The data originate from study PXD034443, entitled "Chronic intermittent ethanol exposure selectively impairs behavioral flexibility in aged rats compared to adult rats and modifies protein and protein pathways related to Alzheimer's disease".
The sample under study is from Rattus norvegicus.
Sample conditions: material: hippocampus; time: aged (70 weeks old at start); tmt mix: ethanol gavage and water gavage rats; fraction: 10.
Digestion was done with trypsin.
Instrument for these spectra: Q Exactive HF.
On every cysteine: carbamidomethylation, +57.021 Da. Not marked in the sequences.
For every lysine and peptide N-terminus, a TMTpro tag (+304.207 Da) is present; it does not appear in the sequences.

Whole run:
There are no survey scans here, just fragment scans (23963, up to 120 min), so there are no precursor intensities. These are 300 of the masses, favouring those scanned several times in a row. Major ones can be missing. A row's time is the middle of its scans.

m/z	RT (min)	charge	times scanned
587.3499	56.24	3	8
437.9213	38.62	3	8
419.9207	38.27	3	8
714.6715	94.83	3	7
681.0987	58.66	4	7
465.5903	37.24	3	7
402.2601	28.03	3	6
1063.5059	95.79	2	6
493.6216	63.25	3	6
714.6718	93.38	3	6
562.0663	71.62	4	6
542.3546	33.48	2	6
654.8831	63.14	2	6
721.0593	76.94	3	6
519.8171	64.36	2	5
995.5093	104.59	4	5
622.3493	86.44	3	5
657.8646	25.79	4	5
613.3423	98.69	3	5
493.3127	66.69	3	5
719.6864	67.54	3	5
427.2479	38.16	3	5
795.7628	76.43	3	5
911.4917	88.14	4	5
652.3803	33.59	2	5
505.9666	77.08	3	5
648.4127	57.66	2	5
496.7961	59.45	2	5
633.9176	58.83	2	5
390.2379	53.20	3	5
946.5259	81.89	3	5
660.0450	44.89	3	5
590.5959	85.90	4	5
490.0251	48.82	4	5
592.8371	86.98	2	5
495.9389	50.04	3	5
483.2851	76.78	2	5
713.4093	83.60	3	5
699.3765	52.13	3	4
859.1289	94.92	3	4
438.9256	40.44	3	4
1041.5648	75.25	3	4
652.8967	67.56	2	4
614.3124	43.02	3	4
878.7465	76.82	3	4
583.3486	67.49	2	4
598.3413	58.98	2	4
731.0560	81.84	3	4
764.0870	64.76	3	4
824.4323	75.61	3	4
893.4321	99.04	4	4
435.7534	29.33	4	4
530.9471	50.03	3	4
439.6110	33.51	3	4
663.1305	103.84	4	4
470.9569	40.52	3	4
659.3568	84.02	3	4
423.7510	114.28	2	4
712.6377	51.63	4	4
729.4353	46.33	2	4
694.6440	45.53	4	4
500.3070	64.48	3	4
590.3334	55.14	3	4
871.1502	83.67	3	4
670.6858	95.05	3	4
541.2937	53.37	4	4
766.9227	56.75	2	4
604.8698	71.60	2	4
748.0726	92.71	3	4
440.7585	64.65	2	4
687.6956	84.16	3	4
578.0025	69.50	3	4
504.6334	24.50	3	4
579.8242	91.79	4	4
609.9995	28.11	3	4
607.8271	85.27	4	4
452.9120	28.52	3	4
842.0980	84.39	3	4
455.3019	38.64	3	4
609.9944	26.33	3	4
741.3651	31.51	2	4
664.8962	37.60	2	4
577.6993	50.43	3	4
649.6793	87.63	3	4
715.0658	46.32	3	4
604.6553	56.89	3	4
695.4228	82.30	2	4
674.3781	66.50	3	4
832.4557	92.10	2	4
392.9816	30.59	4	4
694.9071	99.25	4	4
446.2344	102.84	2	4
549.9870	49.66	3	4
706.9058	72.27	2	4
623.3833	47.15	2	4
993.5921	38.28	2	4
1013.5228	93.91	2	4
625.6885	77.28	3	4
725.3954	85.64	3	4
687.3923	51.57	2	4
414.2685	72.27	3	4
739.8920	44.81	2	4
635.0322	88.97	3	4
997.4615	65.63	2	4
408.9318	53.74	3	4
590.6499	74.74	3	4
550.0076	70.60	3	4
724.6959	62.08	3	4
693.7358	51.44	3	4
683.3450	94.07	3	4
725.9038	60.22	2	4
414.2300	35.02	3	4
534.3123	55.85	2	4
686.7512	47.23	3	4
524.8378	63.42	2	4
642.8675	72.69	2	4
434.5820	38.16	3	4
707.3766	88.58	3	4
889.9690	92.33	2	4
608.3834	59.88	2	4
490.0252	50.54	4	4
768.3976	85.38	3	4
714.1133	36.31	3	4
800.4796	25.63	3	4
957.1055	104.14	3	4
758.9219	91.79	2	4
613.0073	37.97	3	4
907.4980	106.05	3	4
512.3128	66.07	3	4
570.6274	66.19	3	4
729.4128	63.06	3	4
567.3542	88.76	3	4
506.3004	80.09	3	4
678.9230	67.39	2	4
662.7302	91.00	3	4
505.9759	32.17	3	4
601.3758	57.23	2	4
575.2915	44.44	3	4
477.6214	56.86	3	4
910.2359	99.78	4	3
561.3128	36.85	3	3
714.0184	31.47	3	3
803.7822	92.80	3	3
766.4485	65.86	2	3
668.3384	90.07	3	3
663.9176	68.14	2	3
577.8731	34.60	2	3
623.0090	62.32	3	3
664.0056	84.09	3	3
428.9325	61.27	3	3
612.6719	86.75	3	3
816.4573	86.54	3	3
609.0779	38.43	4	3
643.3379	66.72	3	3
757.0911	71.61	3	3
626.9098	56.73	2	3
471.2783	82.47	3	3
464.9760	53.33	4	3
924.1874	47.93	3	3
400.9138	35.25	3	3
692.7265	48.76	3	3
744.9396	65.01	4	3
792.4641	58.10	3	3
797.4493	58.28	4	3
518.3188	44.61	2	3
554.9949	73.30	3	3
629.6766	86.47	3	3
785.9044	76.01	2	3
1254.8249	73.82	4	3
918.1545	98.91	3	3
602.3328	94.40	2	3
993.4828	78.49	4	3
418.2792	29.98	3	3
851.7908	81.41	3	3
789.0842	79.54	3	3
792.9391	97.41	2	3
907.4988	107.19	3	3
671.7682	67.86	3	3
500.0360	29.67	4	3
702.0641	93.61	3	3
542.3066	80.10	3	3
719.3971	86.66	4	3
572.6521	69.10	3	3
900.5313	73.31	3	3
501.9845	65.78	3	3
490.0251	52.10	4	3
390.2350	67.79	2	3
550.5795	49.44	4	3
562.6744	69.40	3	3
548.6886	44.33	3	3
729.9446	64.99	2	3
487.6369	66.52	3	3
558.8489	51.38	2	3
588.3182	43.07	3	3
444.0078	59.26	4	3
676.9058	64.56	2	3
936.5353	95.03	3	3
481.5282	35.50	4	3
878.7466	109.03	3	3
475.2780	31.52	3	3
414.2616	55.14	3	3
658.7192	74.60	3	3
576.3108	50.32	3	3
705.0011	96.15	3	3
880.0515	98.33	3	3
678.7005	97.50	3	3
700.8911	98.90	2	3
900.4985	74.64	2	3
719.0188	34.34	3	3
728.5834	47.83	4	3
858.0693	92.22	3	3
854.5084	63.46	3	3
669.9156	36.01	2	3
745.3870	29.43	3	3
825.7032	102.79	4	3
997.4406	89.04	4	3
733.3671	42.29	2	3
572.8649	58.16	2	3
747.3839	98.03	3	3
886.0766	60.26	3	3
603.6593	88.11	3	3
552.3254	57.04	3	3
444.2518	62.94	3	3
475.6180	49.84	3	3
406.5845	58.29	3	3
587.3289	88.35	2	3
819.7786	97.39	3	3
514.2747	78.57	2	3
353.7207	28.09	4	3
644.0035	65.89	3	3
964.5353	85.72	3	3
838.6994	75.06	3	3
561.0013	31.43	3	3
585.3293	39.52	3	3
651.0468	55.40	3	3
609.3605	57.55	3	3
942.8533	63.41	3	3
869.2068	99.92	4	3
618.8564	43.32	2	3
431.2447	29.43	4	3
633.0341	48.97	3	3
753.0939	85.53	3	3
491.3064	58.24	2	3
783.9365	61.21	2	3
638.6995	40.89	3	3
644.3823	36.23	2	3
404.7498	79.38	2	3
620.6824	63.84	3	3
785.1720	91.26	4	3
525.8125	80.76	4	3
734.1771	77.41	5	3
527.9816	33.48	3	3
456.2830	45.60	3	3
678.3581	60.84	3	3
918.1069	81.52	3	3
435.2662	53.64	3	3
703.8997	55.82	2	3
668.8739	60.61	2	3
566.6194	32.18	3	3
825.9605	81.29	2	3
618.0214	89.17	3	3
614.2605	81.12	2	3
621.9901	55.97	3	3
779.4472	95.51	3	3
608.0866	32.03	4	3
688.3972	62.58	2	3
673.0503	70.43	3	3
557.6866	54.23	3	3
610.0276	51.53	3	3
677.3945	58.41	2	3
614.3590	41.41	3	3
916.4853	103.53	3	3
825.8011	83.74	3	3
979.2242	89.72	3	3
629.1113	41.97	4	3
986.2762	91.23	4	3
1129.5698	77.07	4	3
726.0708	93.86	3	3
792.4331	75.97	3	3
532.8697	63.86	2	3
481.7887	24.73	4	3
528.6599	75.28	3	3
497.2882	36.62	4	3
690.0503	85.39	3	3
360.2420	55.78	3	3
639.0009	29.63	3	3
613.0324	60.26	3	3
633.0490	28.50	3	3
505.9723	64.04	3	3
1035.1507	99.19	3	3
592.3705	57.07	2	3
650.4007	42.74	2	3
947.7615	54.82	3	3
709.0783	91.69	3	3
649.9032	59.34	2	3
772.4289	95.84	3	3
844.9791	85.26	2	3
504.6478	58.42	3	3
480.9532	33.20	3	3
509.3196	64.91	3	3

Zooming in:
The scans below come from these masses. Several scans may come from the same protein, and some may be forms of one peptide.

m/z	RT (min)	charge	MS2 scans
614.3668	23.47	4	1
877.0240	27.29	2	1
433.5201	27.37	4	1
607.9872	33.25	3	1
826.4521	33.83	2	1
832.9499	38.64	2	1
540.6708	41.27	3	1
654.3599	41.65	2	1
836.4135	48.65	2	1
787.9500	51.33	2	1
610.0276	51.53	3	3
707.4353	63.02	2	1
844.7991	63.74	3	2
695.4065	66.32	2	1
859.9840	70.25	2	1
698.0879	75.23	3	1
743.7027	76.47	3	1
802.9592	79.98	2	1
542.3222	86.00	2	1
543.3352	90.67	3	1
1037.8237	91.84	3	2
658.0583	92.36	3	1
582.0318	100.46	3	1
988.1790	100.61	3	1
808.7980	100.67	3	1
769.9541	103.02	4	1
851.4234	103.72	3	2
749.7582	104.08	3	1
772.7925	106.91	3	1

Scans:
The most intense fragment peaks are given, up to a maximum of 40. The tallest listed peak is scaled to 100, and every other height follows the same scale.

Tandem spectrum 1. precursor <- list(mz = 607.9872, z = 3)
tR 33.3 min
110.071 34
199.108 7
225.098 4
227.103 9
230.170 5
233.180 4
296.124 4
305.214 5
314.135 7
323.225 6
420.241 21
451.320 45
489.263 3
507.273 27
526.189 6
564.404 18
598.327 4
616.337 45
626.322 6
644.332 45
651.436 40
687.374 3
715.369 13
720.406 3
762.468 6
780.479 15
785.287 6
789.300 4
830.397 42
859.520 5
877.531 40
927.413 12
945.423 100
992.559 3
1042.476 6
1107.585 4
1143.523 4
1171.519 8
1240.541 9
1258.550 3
Explained peaks: y1 451.320, y2 564.404, y3 651.436, y4 780.479, y5 877.531, y6 992.559, y7 1107.585, b1 420.241, b2 507.273, b3 644.332, b4 715.369, b5 830.397, b6 945.423, b7 1042.476, b8 1171.519, b9 1258.550, y4-H2O 762.468, y5-H2O 859.520, b2-H2O 489.263, b3-H2O 626.322, b6-H2O 927.413, b9-H2O 1240.541, a3 616.337, a4 687.374, a8 1143.523, internal-PE-CO 199.108, internal-SH 225.098, internal-PE 227.103, internal-PES-H2O 296.124, internal-PES 314.135, imm(H) 110.071, tag ion 305.214
Potential peptides:
1. DSHADDPESIK (very high)
Source protein: Eukaryotic translation initiation factor 4 gamma, 3 (Eif4g3, A0A8I6A378)

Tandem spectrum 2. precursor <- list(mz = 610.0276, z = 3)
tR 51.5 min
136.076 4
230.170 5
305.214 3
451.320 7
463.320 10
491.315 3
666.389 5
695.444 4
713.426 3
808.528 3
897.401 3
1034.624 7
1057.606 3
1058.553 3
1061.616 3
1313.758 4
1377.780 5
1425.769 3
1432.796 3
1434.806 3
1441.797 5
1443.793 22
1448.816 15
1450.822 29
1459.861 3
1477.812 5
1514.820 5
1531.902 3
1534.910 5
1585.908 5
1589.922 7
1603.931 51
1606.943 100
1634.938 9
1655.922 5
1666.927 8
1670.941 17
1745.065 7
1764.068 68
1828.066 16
Explained peaks: y1 451.320, y3 695.444, y4 808.528, y6 1034.624, b2 491.315, b9-CH4SO 1313.758, a2 463.320, precursor 1828.066, tag ion 305.214
Potential peptides:
1. SVM(ox)RPELIMK (moderate)
Source protein: V-type proton ATPase 16 kDa proteolipid subunit c (Atp6v0c, P63081), if the peptide is right

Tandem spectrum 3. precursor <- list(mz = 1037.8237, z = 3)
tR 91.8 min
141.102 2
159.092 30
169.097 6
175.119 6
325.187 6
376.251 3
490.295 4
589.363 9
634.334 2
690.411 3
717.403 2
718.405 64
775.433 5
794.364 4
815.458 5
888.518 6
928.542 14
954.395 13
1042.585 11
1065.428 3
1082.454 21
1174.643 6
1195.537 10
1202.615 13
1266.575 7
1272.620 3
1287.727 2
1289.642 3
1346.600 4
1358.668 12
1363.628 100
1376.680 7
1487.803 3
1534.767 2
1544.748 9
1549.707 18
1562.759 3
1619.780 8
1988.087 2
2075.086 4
Explained peaks: y1 175.119, y5 634.334, y6 794.364, y7 954.395, y8 1082.454, y9 1195.537, y10 1266.575, y11 1363.628, y12 1549.707, b1 376.251, b2 490.295, b3 589.363, b4 718.405, b5 815.458, b6 928.542, b7 1042.585, b8 1202.615, b9 1289.642, b10 1376.680, b11 1562.759, y8-NH3 1065.428, y11-NH3 1346.600, b9-NH3 1272.620, b10-H2O 1358.668, b11-H2O 1544.748, a4 690.411, a11 1534.767, internal-PA-CO 141.102, internal-PA 169.097, internal-PLN 325.187, imm(W) 159.092
Potential peptides:
1. ANVEPLNCSSWWPAIQCCSCLVR (very high)
Source protein: Septin (Septin8, A0A0G2K7G7)

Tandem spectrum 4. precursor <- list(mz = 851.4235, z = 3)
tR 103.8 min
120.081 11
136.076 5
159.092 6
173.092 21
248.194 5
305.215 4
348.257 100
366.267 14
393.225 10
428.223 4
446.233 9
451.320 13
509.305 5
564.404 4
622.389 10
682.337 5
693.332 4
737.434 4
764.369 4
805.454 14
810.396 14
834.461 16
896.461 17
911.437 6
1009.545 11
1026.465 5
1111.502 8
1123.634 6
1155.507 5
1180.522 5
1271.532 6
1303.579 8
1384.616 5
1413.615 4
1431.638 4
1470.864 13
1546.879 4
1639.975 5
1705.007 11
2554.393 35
Explained peaks: y3 393.225, y6 693.332, y7 764.369, y8 911.437, y9 1026.465, y10 1155.507, b2 509.305, b3 622.389, b5 896.461, b6 1009.545, y12-NH3 1413.615, imm(F) 120.081, tag ion 305.215
Potential peptides:
1. FGINCLIQFEDFANAN(deam)AFR (moderate)
2. FGINCLIQFEDFAN(deam)ANAFR (very low)
The fragments leave the site open.
Source protein: Malic enzyme (Me3, A0A0G2K4C6)

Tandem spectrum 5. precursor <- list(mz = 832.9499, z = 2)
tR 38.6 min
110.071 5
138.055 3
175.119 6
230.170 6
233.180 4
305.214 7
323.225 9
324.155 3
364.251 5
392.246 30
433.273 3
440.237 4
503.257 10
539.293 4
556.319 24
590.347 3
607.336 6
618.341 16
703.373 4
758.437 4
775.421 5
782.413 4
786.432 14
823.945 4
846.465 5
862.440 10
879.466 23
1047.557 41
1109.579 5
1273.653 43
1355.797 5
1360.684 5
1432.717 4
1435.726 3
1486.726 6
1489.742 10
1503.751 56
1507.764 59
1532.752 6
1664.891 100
Explained peaks: y1 175.119, y5 556.319, y7 782.413, y8 879.466, y8++ 440.237, y10 1047.557, y12 1273.653, b1 392.246, b3 618.341, b5 786.432, b8 1109.579, y5-NH3 539.293, y8-NH3 862.440, a1 364.251, a3 590.347, a5 758.437, precursor-H2O++ 823.945, precursor 1664.891, internal-PEP 324.155, tag ion 305.214
Potential peptides:
1. SPEPAPPEPQGVR (very high)
Source protein: LON peptidase N-terminal domain and ring finger 2 (Lonrf2, D3ZX48)

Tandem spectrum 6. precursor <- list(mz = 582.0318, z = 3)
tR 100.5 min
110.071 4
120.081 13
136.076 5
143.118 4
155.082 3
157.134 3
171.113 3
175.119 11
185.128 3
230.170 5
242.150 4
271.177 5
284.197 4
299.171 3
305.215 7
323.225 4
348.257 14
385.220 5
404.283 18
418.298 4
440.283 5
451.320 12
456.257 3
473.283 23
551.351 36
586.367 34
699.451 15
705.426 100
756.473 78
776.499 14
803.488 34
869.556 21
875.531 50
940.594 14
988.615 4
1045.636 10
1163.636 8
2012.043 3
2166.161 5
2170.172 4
Explained peaks: y1 175.119, y5 473.283, y6 586.367, y7 699.451, y8 756.473, y9 869.556, y10 940.594, b1 404.283, b2 551.351, b4 705.426, b6 875.531, b7 988.615, b8 1045.636, y2-NH3 271.177, y4-NH3 385.220, y5-NH3 456.257, internal-VA-CO 143.118, internal-PG 155.082, internal-AL-CO 157.134, internal-VA 171.113, internal-AL 185.128, internal-ALG 242.150, internal-VAL 284.197, internal-IAGG 299.171, imm(F) 120.081, tag ion 305.215
Potential peptides:
1. VFPGVALGIIAGGIR (very high)
Source protein: Malic enzyme (Me3, A0A0G2K4C6)

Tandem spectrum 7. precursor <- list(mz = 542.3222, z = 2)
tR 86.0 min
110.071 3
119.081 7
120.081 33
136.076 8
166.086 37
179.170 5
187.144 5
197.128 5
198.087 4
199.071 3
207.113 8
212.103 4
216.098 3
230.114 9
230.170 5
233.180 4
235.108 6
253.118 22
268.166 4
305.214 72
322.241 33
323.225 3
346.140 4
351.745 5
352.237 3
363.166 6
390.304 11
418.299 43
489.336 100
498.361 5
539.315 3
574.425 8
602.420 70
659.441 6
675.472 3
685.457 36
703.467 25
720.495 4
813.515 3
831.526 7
Explained peaks: y1 166.086, y2 253.118, b1 418.299, b2 489.336, b3 602.420, b4 703.467, b5 831.526, y2-H2O 235.108, y3-H2O 363.166, b4-H2O 685.457, b5-H2O 813.515, a1 390.304, a3 574.425, a4 675.472, internal-QS-H2O 198.087, internal-TQ-H2O 212.103, internal-QS 216.098, internal-TQ 230.114, imm(F) 120.081, tag ion 305.214
Potential peptides:
1. IALTQSF (high)
2. LALTQSF (very low)
The I/L forms fit the peaks equally well.
Source protein: a variant or close relative of Disco-interacting protein 2 homolog A (Dip2a, F1LZ43)

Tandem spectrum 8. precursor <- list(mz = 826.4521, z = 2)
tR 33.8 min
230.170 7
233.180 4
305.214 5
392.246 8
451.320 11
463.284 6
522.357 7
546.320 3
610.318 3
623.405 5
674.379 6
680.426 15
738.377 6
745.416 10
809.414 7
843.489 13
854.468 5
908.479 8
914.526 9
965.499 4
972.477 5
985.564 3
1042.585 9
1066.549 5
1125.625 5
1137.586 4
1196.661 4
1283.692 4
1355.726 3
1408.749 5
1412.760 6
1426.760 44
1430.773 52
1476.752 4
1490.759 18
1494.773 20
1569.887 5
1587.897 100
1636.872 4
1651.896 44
Explained peaks: y1 451.320, y2 522.357, y3 623.405, y4 680.426, y5 843.489, y6 914.526, y7 985.564, y8 1042.585, b1 392.246, b2 463.284, b3 610.318, b5 738.377, b6 809.414, b7 972.477, y9-CH4SO 1125.625, y10-CH4SO 1196.661, b3-CH4SO 546.320, b5-CH4SO 674.379, b6-CH4SO 745.416, b7-CH4SO 908.479, b8-CH4SO 965.499, b9-CH4SO 1066.549, b10-CH4SO 1137.586, precursor 1651.896, tag ion 305.214
Potential peptides:
1. SAM(ox)GAAYGTAK (very high)
Source protein: V-type proton ATPase 16 kDa proteolipid subunit c (Atp6v0c, P63081)

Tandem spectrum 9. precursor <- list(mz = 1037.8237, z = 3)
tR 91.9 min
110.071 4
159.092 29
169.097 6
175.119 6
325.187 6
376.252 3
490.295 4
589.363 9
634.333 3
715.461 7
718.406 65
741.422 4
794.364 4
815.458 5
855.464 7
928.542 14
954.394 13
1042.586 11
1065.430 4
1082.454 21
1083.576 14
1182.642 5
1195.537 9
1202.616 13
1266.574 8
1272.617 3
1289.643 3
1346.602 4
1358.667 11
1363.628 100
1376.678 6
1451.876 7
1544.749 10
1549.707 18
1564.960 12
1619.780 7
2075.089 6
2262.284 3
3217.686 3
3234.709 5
The same precursor as scan 3 and at about the same time. Shared peaks include that scan's y5, y6, y7, y8, y9, y10, y11 and y12.
Explained peaks: y1 175.119, y5 634.333, y6 794.364, y7 954.394, y8 1082.454, y9 1195.537, y10 1266.574, y11 1363.628, y12 1549.707, b1 376.252, b2 490.295, b3 589.363, b4 718.406, b5 815.458, b6 928.542, b7 1042.586, b8 1202.616, b9 1289.643, b10 1376.678, y8-NH3 1065.430, y11-NH3 1346.602, b9-NH3 1272.617, b10-H2O 1358.667, b11-H2O 1544.749, internal-PA 169.097, internal-PLN 325.187, imm(W) 159.092
Potential peptides:
1. ANVEPLNCSSWWPAIQCCSCLVR (very high)
Source protein: Septin (Septin8, A0A0G2K7G7)

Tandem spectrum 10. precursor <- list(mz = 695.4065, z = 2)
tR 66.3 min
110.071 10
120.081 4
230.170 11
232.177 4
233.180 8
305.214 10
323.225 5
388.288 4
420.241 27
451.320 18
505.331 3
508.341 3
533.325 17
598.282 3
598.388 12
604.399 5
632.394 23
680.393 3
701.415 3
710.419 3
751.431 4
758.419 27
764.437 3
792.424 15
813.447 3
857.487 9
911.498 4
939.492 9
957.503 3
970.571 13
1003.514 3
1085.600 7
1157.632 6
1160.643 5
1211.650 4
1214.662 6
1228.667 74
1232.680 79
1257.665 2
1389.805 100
Explained peaks: y1 451.320, y2 508.341, y4 710.419, y5 857.487, y6 970.571, b1 420.241, b2 533.325, b3 680.393, b4 751.431, b6 939.492, a2 505.331, a6 911.498, precursor 1389.805, imm(F) 120.081, tag ion 305.214
Potential peptides:
1. N(deam)IFAMGK (low)
2. N(deam)FIAMGK (very low)
The peaks leave doubt about the order of one residue pair.

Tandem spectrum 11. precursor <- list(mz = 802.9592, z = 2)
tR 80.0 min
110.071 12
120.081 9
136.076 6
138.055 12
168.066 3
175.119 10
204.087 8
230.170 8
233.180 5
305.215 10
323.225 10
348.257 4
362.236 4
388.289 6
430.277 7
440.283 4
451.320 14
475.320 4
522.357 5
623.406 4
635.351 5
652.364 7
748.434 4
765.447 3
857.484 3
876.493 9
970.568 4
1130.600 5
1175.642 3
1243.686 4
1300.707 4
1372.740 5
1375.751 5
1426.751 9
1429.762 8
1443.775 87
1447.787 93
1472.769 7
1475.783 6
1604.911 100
Explained peaks: y1 175.119, y4 430.277, y8 857.484, y9 970.568, y10 1130.600, y11 1243.686, b1 362.236, b2 475.320, b3 635.351, b4 748.434, b5 876.493, b8 1175.642, precursor 1604.911, tag ion 305.215
Potential peptides:
1. GLCLQLGEALAR (high)
Source protein: LON peptidase N-terminal domain and ring finger 2 (Lonrf2, D3ZX48)

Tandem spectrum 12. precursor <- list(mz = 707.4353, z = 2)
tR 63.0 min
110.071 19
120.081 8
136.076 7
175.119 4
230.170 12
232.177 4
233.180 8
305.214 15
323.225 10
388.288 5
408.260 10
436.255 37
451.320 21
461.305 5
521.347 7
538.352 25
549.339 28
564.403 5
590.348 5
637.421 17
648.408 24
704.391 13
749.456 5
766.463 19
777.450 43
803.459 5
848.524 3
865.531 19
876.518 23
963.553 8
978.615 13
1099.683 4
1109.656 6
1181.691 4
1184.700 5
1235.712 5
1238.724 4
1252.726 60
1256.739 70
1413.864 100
Explained peaks: y1 451.320, y2 538.352, y3 637.421, y4 766.463, y5 865.531, y6 978.615, b1 436.255, b2 549.339, b3 648.408, b4 777.450, b5 876.518, b6 963.553, a1 408.260, a2 521.347, a4 749.456, a5 848.524, precursor 1413.864, tag ion 305.214
Potential peptides:
1. MIVEVSK (very high)
Source protein: Disco-interacting protein 2 homolog A (Dip2a, F1LZ43)

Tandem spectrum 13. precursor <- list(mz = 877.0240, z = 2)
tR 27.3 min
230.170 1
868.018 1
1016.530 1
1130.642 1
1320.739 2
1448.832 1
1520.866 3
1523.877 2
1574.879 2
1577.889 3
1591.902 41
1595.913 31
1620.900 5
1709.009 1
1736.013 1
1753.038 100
Explained peaks: y7 1016.530, b5 1130.642, precursor-H2O++ 868.018, precursor 1753.038
Potential peptides:
1. KGANEATK plus a sodium ion in place of a proton (+21.982 Da), site not determined (low)
Source protein: NHP2-like protein 1 (Snu13, P55770), if the peptide is right

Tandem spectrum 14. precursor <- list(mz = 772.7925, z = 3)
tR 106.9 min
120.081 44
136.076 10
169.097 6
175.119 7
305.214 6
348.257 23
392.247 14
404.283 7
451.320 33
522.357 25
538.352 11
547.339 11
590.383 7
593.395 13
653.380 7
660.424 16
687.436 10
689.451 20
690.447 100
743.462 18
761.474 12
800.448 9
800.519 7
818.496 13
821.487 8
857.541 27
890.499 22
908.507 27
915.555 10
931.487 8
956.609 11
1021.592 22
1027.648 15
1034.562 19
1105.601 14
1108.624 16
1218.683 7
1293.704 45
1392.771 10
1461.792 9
Explained peaks: y1 175.119, y9 1034.562, y10 1105.601, y11 1218.683, b4 687.436, b5 800.519, b6 857.541, b7 956.609, b8 1027.648, imm(F) 120.081, tag ion 305.214
Potential peptides:
1. PTAIIGVAAIAGAFTEQILR (high)
Source protein: Malic enzyme (Me3, A0A0G2K4C6)

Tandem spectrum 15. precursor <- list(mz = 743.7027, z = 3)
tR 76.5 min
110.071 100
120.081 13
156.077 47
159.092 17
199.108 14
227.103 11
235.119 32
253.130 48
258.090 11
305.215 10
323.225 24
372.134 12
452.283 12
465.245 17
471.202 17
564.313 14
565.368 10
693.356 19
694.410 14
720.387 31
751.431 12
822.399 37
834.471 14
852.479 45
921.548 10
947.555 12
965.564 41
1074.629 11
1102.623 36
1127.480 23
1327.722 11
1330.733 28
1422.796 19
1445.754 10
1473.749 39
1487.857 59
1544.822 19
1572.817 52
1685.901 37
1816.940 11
Explained peaks: y1 156.077, y2 253.130, y9 1127.480, b1 452.283, b2 565.368, b3 694.410, b4 751.431, b5 852.479, b6 965.564, b7 1102.623, b10 1473.749, b11 1572.817, b12 1685.901, b13 1816.940, y2-H2O 235.119, b5-H2O 834.471, b6-H2O 947.555, a7 1074.629, a10 1445.754, a11 1544.822, internal-PC 258.090, internal-PCN 372.134, internal-PCNV 471.202, imm(H) 110.071, imm(F) 120.081, tag ion 305.215
Potential peptides:
1. FLEGTLHPCNVLMCPH (very high)
Source protein: Disco-interacting protein 2 homolog A (Dip2a, F1LZ43)

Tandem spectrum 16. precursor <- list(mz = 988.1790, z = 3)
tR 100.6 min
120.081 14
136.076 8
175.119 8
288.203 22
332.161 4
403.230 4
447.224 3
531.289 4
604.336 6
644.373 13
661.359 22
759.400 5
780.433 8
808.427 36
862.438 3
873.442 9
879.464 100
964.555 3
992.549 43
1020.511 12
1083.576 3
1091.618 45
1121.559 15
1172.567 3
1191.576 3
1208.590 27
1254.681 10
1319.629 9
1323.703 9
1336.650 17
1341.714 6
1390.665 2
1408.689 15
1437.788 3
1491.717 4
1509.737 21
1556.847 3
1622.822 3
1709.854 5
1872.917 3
Explained peaks: y1 175.119, y2 288.203, y3 403.230, y4 531.289, y5 644.373, y6 759.400, y7 873.442, y8 1020.511, y9 1121.559, y10 1208.590, y11 1336.650, b3 604.336, b4 661.359, b5 808.427, b6 879.464, b7 992.549, b8 1091.618, b9 1254.681, b10 1341.714, y11-NH3 1319.629, y12-NH3 1390.665, y13-NH3 1491.717, b6-NH3 862.438, b10-H2O 1323.703, a5 780.433, a7 964.555, imm(F) 120.081, imm(Y) 136.076
Potential peptides:
1. NGQGFALVYSITAQSTFNDLQDLR (very high)
Source protein: Ras-related protein Rap-1A (Rap1a, P62836) (or a close relative)

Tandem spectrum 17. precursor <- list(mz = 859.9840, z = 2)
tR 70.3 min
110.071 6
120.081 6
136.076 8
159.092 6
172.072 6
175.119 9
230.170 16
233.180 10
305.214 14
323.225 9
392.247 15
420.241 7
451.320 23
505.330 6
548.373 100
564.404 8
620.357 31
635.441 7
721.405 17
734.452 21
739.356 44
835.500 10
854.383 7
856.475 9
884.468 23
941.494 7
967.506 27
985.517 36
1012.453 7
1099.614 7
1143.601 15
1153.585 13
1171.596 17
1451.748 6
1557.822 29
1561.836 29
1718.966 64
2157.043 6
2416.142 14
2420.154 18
Explained peaks: y1 451.320, y2 548.373, y3 734.452, y4 835.500, y6 1099.614, b1 392.247, b2 505.330, b3 620.357, b4 721.405, b5 884.468, b6 985.517, b7 1171.596, b6-H2O 967.506, b7-H2O 1153.585, a5 856.475, a7 1143.601, precursor 1718.966, imm(Y) 136.076, imm(W) 159.092, tag ion 305.214
Potential peptides:
1. SLDTYTWPK (very high)
Source protein: Malic enzyme (Me3, A0A0G2K4C6)

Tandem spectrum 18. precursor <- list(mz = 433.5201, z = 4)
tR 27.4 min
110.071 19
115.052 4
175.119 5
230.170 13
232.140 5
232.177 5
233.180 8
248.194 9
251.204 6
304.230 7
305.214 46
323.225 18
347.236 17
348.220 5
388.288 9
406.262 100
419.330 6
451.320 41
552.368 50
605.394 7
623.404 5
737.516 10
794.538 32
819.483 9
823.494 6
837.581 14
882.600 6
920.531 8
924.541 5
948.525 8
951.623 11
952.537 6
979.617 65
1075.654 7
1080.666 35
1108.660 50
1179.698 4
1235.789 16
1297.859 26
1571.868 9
Explained peaks: y1 451.320, y2 552.368, y3 623.404, b1 737.516, b2 794.538, b4 979.617, b5 1108.660, b6 1179.698, y3-H2O 605.394, a3 837.581, a4 951.623, a5 1080.666, tag ion 305.214
Potential peptides:
1. KGANEATK (very high)
Source protein: NHP2-like protein 1 (Snu13, P55770)

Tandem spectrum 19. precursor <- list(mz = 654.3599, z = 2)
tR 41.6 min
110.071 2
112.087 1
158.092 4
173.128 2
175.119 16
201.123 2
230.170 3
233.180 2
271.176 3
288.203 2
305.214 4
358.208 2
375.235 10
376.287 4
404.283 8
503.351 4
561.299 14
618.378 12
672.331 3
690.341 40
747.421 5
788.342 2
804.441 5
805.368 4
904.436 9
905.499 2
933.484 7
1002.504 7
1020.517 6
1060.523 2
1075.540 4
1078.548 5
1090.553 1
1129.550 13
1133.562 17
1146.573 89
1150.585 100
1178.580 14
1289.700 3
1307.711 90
Explained peaks: y1 175.119, y2 288.203, y3 375.235, y5 561.299, y6 690.341, y7 805.368, y8 904.436, b1 404.283, b2 503.351, b3 618.378, b4 747.421, b5 804.441, b6 933.484, b7 1020.517, y1-NH3 158.092, y2-NH3 271.176, y3-NH3 358.208, y6-H2O 672.331, y7-NH3 788.342, b7-H2O 1002.504, a1 376.287, precursor 1307.711, imm(R-NH3) 112.087, tag ion 305.214
Potential peptides:
1. VVDEGESLR (very high)
Source protein: Eukaryotic translation initiation factor 4 gamma, 3 (Eif4g3, A0A8I6A378)

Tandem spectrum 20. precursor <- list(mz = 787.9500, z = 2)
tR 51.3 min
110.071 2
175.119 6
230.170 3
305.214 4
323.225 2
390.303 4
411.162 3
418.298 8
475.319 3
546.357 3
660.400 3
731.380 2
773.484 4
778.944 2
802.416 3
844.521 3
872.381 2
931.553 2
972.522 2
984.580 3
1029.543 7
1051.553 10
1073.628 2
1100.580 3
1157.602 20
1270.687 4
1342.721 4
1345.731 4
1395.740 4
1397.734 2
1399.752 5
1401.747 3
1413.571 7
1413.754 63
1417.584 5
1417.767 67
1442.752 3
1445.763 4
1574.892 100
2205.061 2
Explained peaks: y1 175.119, y8 731.380, y9 802.416, y11 972.522, y12 1029.543, y13 1100.580, y14 1157.602, b1 418.298, b2 475.319, b3 546.357, b5 660.400, b6 773.484, b7 844.521, b8 931.553, b10 1073.628, b9-H2O 984.580, a1 390.303, precursor-H2O++ 778.944, precursor 1574.892, tag ion 305.214
Potential peptides:
1. LGAGGLASAAAGAQR (very high)
Source protein: Proline-rich transmembrane protein 1 (Prrt1, Q6MG82)

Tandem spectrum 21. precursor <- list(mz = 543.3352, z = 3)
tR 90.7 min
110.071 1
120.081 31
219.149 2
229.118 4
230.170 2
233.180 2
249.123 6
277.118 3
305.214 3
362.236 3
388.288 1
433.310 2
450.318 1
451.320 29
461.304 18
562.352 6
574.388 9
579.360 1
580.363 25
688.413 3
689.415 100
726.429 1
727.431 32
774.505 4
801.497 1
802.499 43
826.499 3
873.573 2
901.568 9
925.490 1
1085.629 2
Explained peaks: y1 451.320, y2 580.363, y3 727.431, y4 826.499, b1 362.236, b2 461.304, b3 574.388, b4 689.415, b5 802.499, b6 901.568, y2-H2O 562.352, a2 433.310, a5 774.505, a6 873.573, internal-ID 229.118, internal-FE-CO 249.123, internal-FE 277.118, imm(F) 120.081, tag ion 305.214
Potential peptides:
1. GVIDLVFEK (very high)
Source protein: Eukaryotic translation initiation factor 4 gamma, 3 (Eif4g3, A0A8I6A378)

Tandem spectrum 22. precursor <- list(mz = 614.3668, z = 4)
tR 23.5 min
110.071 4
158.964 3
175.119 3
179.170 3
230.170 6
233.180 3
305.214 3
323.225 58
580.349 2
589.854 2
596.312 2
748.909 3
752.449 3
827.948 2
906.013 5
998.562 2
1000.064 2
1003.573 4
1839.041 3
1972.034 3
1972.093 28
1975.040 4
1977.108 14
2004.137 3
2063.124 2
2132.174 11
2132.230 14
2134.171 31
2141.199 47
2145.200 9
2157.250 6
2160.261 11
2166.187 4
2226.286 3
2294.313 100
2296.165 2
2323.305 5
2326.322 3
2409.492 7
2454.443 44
Explained peaks: no assignments
Potential peptides: no reliable match

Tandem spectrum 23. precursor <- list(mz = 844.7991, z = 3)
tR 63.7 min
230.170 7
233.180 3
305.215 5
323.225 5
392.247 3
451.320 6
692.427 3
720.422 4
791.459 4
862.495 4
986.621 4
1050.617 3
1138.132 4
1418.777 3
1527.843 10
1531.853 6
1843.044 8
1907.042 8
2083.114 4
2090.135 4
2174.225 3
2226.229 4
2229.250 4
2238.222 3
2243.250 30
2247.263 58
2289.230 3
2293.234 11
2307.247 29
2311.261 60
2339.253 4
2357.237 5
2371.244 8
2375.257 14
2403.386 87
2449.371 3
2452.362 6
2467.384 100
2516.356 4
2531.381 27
Explained peaks: y1 451.320, y6 1050.617, b1 392.247, b5 720.422, b6 791.459, b7 862.495, y6-CH4SO 986.621, b12-CH4SO 1418.777, a5 692.427, tag ion 305.215
Potential peptides:
1. SGTGIAAM(ox)SVMRPELIM(ox)K (low)
2. SGTGIAAMSVM(ox)RPELIM(ox)K (very low)
The fragments leave the site open.
Source protein: V-type proton ATPase 16 kDa proteolipid subunit c (Atp6v0c, P63081)

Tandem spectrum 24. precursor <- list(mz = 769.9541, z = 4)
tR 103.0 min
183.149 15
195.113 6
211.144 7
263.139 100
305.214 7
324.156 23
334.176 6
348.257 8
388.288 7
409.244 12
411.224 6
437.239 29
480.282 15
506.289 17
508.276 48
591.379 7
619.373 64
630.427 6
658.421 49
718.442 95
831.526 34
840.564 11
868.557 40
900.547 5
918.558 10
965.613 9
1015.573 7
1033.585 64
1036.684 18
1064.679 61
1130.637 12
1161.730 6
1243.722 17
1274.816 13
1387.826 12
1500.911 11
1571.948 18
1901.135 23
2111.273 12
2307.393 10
Explained peaks: y2 263.139, y3 334.176, b2 506.289, b3 619.373, b4 718.442, b5 831.526, b6 918.558, b7 1033.585, b8 1130.637, b9 1243.722, b13 1901.135, b15 2111.273, b17 2307.393, b6-H2O 900.547, b7-H2O 1015.573, a3 591.379, internal-PI-CO 183.149, internal-PP 195.113, internal-PI 211.144, internal-PPE 324.156, internal-PELA 411.224, internal-PPEL 437.239, internal-PPELA 508.276, internal-PGAK 658.421, internal-PIPGAK 868.557, tag ion 305.214
Potential peptides:
1. SNLVISDPIPGAKPLPVPPELAPF (very high)
Source protein: BAR/IMD domain-containing adapter protein 2 (Baiap2, Q6GMN2)

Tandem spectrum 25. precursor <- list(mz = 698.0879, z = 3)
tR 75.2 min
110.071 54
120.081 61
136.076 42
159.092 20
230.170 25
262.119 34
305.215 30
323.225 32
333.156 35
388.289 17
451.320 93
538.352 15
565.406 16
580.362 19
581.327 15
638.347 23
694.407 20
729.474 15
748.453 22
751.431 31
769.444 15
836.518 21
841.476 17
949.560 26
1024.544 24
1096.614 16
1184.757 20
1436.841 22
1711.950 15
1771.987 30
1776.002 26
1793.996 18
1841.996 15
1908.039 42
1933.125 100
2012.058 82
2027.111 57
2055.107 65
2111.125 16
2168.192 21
Explained peaks: y1 451.320, y2 538.352, y5 836.518, b7-NH3++ 769.444, imm(F) 120.081, imm(W) 159.092, tag ion 305.215
Potential peptides:
1. FKWWGLQSK (high)
Source protein: Phosphatidylinositol transfer protein beta isoform (Pitpnb, P53812)

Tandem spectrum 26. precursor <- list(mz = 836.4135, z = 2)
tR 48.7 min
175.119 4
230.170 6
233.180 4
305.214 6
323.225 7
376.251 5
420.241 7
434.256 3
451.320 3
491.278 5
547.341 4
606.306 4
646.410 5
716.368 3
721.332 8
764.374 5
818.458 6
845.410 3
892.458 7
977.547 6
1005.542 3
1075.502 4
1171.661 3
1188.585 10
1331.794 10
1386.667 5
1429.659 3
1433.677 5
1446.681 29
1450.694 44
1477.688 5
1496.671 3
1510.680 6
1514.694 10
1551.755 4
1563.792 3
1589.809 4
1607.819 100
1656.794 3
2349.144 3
Explained peaks: y1 175.119, b1 420.241, b5 892.458, b6 1005.542, y8-CH4SO 716.368, y9-CH4SO 845.410, y11-CH4SO 1075.502, y12-CH4SO 1188.585, a6 977.547, tag ion 305.214
Potential peptides:
1. DITEEIM(ox)SGGGSR (high)
Source protein: Eukaryotic translation initiation factor 4 gamma, 3 (Eif4g3, A0A8I6A378)

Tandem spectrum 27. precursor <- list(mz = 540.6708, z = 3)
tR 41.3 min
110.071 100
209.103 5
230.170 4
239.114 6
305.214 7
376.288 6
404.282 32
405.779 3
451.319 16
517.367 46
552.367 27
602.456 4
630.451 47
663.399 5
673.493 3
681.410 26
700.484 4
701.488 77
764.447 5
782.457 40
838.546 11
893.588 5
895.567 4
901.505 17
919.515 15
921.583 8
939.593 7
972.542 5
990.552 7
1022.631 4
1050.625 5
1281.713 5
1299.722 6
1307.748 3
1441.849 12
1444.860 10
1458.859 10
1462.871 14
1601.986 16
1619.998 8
Explained peaks: y1 451.319, y2 552.367, y3 681.410, y4 782.457, y5 919.515, y6 990.552, b1 404.282, b2 517.367, b3 630.451, b4 701.488, b5 838.546, b6 939.593, y3-H2O 663.399, y4-H2O 764.447, y5-H2O 901.505, y6-H2O 972.542, b6-H2O 921.583, b7-H2O 1050.625, a1 376.288, a3 602.456, a4 673.493, precursor 1619.998, internal-AH 209.103, internal-HT 239.114, imm(H) 110.071, tag ion 305.214
Potential peptides:
1. VIIAHTETK (very high)
Source protein: Disco-interacting protein 2 homolog A (Dip2a, F1LZ43)

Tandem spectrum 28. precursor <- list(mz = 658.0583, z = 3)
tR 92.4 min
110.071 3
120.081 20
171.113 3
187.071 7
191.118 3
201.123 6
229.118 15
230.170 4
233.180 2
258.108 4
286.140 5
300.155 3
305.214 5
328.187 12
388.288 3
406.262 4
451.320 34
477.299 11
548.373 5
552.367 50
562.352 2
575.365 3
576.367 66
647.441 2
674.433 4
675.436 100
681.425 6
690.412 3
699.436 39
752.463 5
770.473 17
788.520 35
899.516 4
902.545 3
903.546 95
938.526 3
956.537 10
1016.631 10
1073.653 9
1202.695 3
Explained peaks: y1 451.320, y2 552.367, y3 699.436, y4 770.473, y5 899.516, y6 956.537, b1 406.262, b2 477.299, b3 576.367, b4 675.436, b5 788.520, b6 903.546, b7 1016.631, b8 1073.653, b9 1202.695, y3-H2O 681.425, y4-H2O 752.463, y6-H2O 938.526, a3 548.373, a4 647.441, internal-AV 171.113, internal-GE 187.071, internal-ID-CO 201.123, internal-ID 229.118, internal-GEA 258.108, internal-DLG 286.140, internal-LGE 300.155, internal-VID 328.187, imm(F) 120.081, tag ion 305.214
Potential peptides:
1. TAVVIDLGEAFTK (very high)
Source protein: Actin related protein 10 (Actr10, A0A8I6A8R4)

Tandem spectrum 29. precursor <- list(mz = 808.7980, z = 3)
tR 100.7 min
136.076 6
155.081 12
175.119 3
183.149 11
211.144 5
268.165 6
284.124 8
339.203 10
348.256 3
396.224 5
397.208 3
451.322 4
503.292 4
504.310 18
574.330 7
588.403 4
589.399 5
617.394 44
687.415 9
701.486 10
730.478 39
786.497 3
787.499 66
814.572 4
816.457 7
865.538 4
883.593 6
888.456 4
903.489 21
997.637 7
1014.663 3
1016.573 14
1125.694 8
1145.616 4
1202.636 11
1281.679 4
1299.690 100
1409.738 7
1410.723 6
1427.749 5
Explained peaks: y1 175.119, y5 503.292, y6 574.330, y7 687.415, y8 816.457, y9 903.489, y10 1016.573, y11 1145.616, y12 1202.636, y13 1299.690, y14 1427.749, b3 504.310, b4 617.394, b5 730.478, b6 787.499, b8 997.637, b9 1125.694, y13-H2O 1281.679, y14-H2O 1409.738, y14-NH3 1410.723, a4 589.399, internal-GP 155.081, internal-PL-CO 183.149, internal-PL 211.144, internal-LGP 268.165, internal-PGE 284.124, internal-PLQ 339.203, internal-GPLQ 396.224, internal-PGEL 397.208
Potential peptides:
1. GAALLGPLQPGELSELASGLAR (very high)
Source protein: LON peptidase N-terminal domain and ring finger 2 (Lonrf2, D3ZX48)

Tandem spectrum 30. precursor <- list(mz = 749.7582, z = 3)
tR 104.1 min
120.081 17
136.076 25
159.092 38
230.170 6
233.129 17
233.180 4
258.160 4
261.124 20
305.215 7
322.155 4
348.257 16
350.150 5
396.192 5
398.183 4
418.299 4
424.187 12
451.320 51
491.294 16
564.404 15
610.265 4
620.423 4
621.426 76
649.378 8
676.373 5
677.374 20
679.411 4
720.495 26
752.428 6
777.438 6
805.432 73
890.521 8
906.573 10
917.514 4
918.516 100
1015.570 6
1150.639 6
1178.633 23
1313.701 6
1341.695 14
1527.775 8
Explained peaks: y1 451.320, y2 564.404, y3 621.426, y4 720.495, y5 906.573, b1 491.294, b2 677.374, b3 805.432, b4 918.516, b5 1015.570, b6 1178.633, b7 1341.695, b8 1527.775, a2 649.378, a3 777.438, a4 890.521, a6 1150.639, a7 1313.701, internal-PY-CO 233.129, internal-PY 261.124, internal-YW-CO 322.155, internal-YW 350.150, internal-PYY 424.187, internal-PYYW 610.265, imm(Y) 136.076, imm(W) 159.092, tag ion 305.215
Potential peptides:
1. WWQLPYYWVGIK (very high)
Source protein: Glycerol-3-phosphate dehydrogenase, mitochondrial (Gpd2, P35571)

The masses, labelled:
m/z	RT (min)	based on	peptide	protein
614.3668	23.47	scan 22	unknown	-
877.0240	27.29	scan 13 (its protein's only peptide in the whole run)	KGANEATK plus a sodium ion in place of a proton (+21.982 Da), site not determined (only a guess)	Snu13, if the peptide is right (rests on one peptide)
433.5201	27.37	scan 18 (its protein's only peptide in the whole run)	KGANEATK	Snu13 (rests on one peptide)
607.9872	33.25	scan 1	DSHADDPESIK	Eif4g3
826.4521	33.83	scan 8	SAM(ox)GAAYGTAK	Atp6v0c
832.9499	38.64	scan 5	SPEPAPPEPQGVR	Lonrf2
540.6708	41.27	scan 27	VIIAHTETK	Dip2a
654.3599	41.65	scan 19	VVDEGESLR	Eif4g3
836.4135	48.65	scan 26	DITEEIM(ox)SGGGSR	Eif4g3
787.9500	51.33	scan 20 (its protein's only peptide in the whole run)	LGAGGLASAAAGAQR	Prrt1 (rests on one peptide)
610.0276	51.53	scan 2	SVM(ox)RPELIMK (uncertain)	Atp6v0c, if the peptide is right
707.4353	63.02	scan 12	MIVEVSK	Dip2a
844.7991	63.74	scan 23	SGTGIAAM(ox)SVMRPELIM(ox)K (site uncertain)	Atp6v0c
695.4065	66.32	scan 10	N(deam)IFAMGK (uncertain)	-
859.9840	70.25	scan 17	SLDTYTWPK	Me3
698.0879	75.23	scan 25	FKWWGLQSK	Pitpnb
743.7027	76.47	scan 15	FLEGTLHPCNVLMCPH	Dip2a
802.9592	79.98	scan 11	GLCLQLGEALAR	Lonrf2
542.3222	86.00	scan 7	IALTQSF	a variant or close relative of Dip2a
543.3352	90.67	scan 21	GVIDLVFEK	Eif4g3
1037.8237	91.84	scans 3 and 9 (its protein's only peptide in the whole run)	ANVEPLNCSSWWPAIQCCSCLVR	Septin8 (rests on one peptide)
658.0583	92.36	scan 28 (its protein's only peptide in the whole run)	TAVVIDLGEAFTK	Actr10 (rests on one peptide)
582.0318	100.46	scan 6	VFPGVALGIIAGGIR	Me3
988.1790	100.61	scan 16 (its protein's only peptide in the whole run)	NGQGFALVYSITAQSTFNDLQDLR	Rap1a (or a close relative) (rests on one peptide)
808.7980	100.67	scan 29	GAALLGPLQPGELSELASGLAR	Lonrf2
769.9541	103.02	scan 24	SNLVISDPIPGAKPLPVPPELAPF	Baiap2
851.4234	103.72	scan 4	FGINCLIQFEDFANAN(deam)AFR (site uncertain)	Me3
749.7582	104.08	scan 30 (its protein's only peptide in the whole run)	WWQLPYYWVGIK	Gpd2 (rests on one peptide)
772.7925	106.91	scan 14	PTAIIGVAAIAGAFTEQILR	Me3

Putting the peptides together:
- Scans 1, 19, 21 and 26: 4 peptides of Eukaryotic translation initiation factor 4 gamma, 3 (Eif4g3, A0A8I6A378). These scans cover residues 344-356, 636-644, 925-935 and 975-983 of its 1769 residues.
- Scans 4, 6, 14 and 17: 4 peptides of Malic enzyme (Me3, A0A0G2K4C6). These scans cover residues 325-343, 462-481, 546-560 and 642-650 of its 658 residues.
- Scans 5, 11 and 29: 3 peptides of LON peptidase N-terminal domain and ring finger 2 (Lonrf2, D3ZX48). These scans cover residues 2-14, 57-68 and 81-102 of its 753 residues.
- Scans 7, 12, 15 and 27: 4 peptides of Disco-interacting protein 2 homolog A (Dip2a, F1LZ43) or of its close relatives.
- Scans 8 and 23: 2 peptides of V-type proton ATPase 16 kDa proteolipid subunit c (Atp6v0c, P63081). These scans cover residues 26-54 of its 155 residues. Scan 2 may belong here too.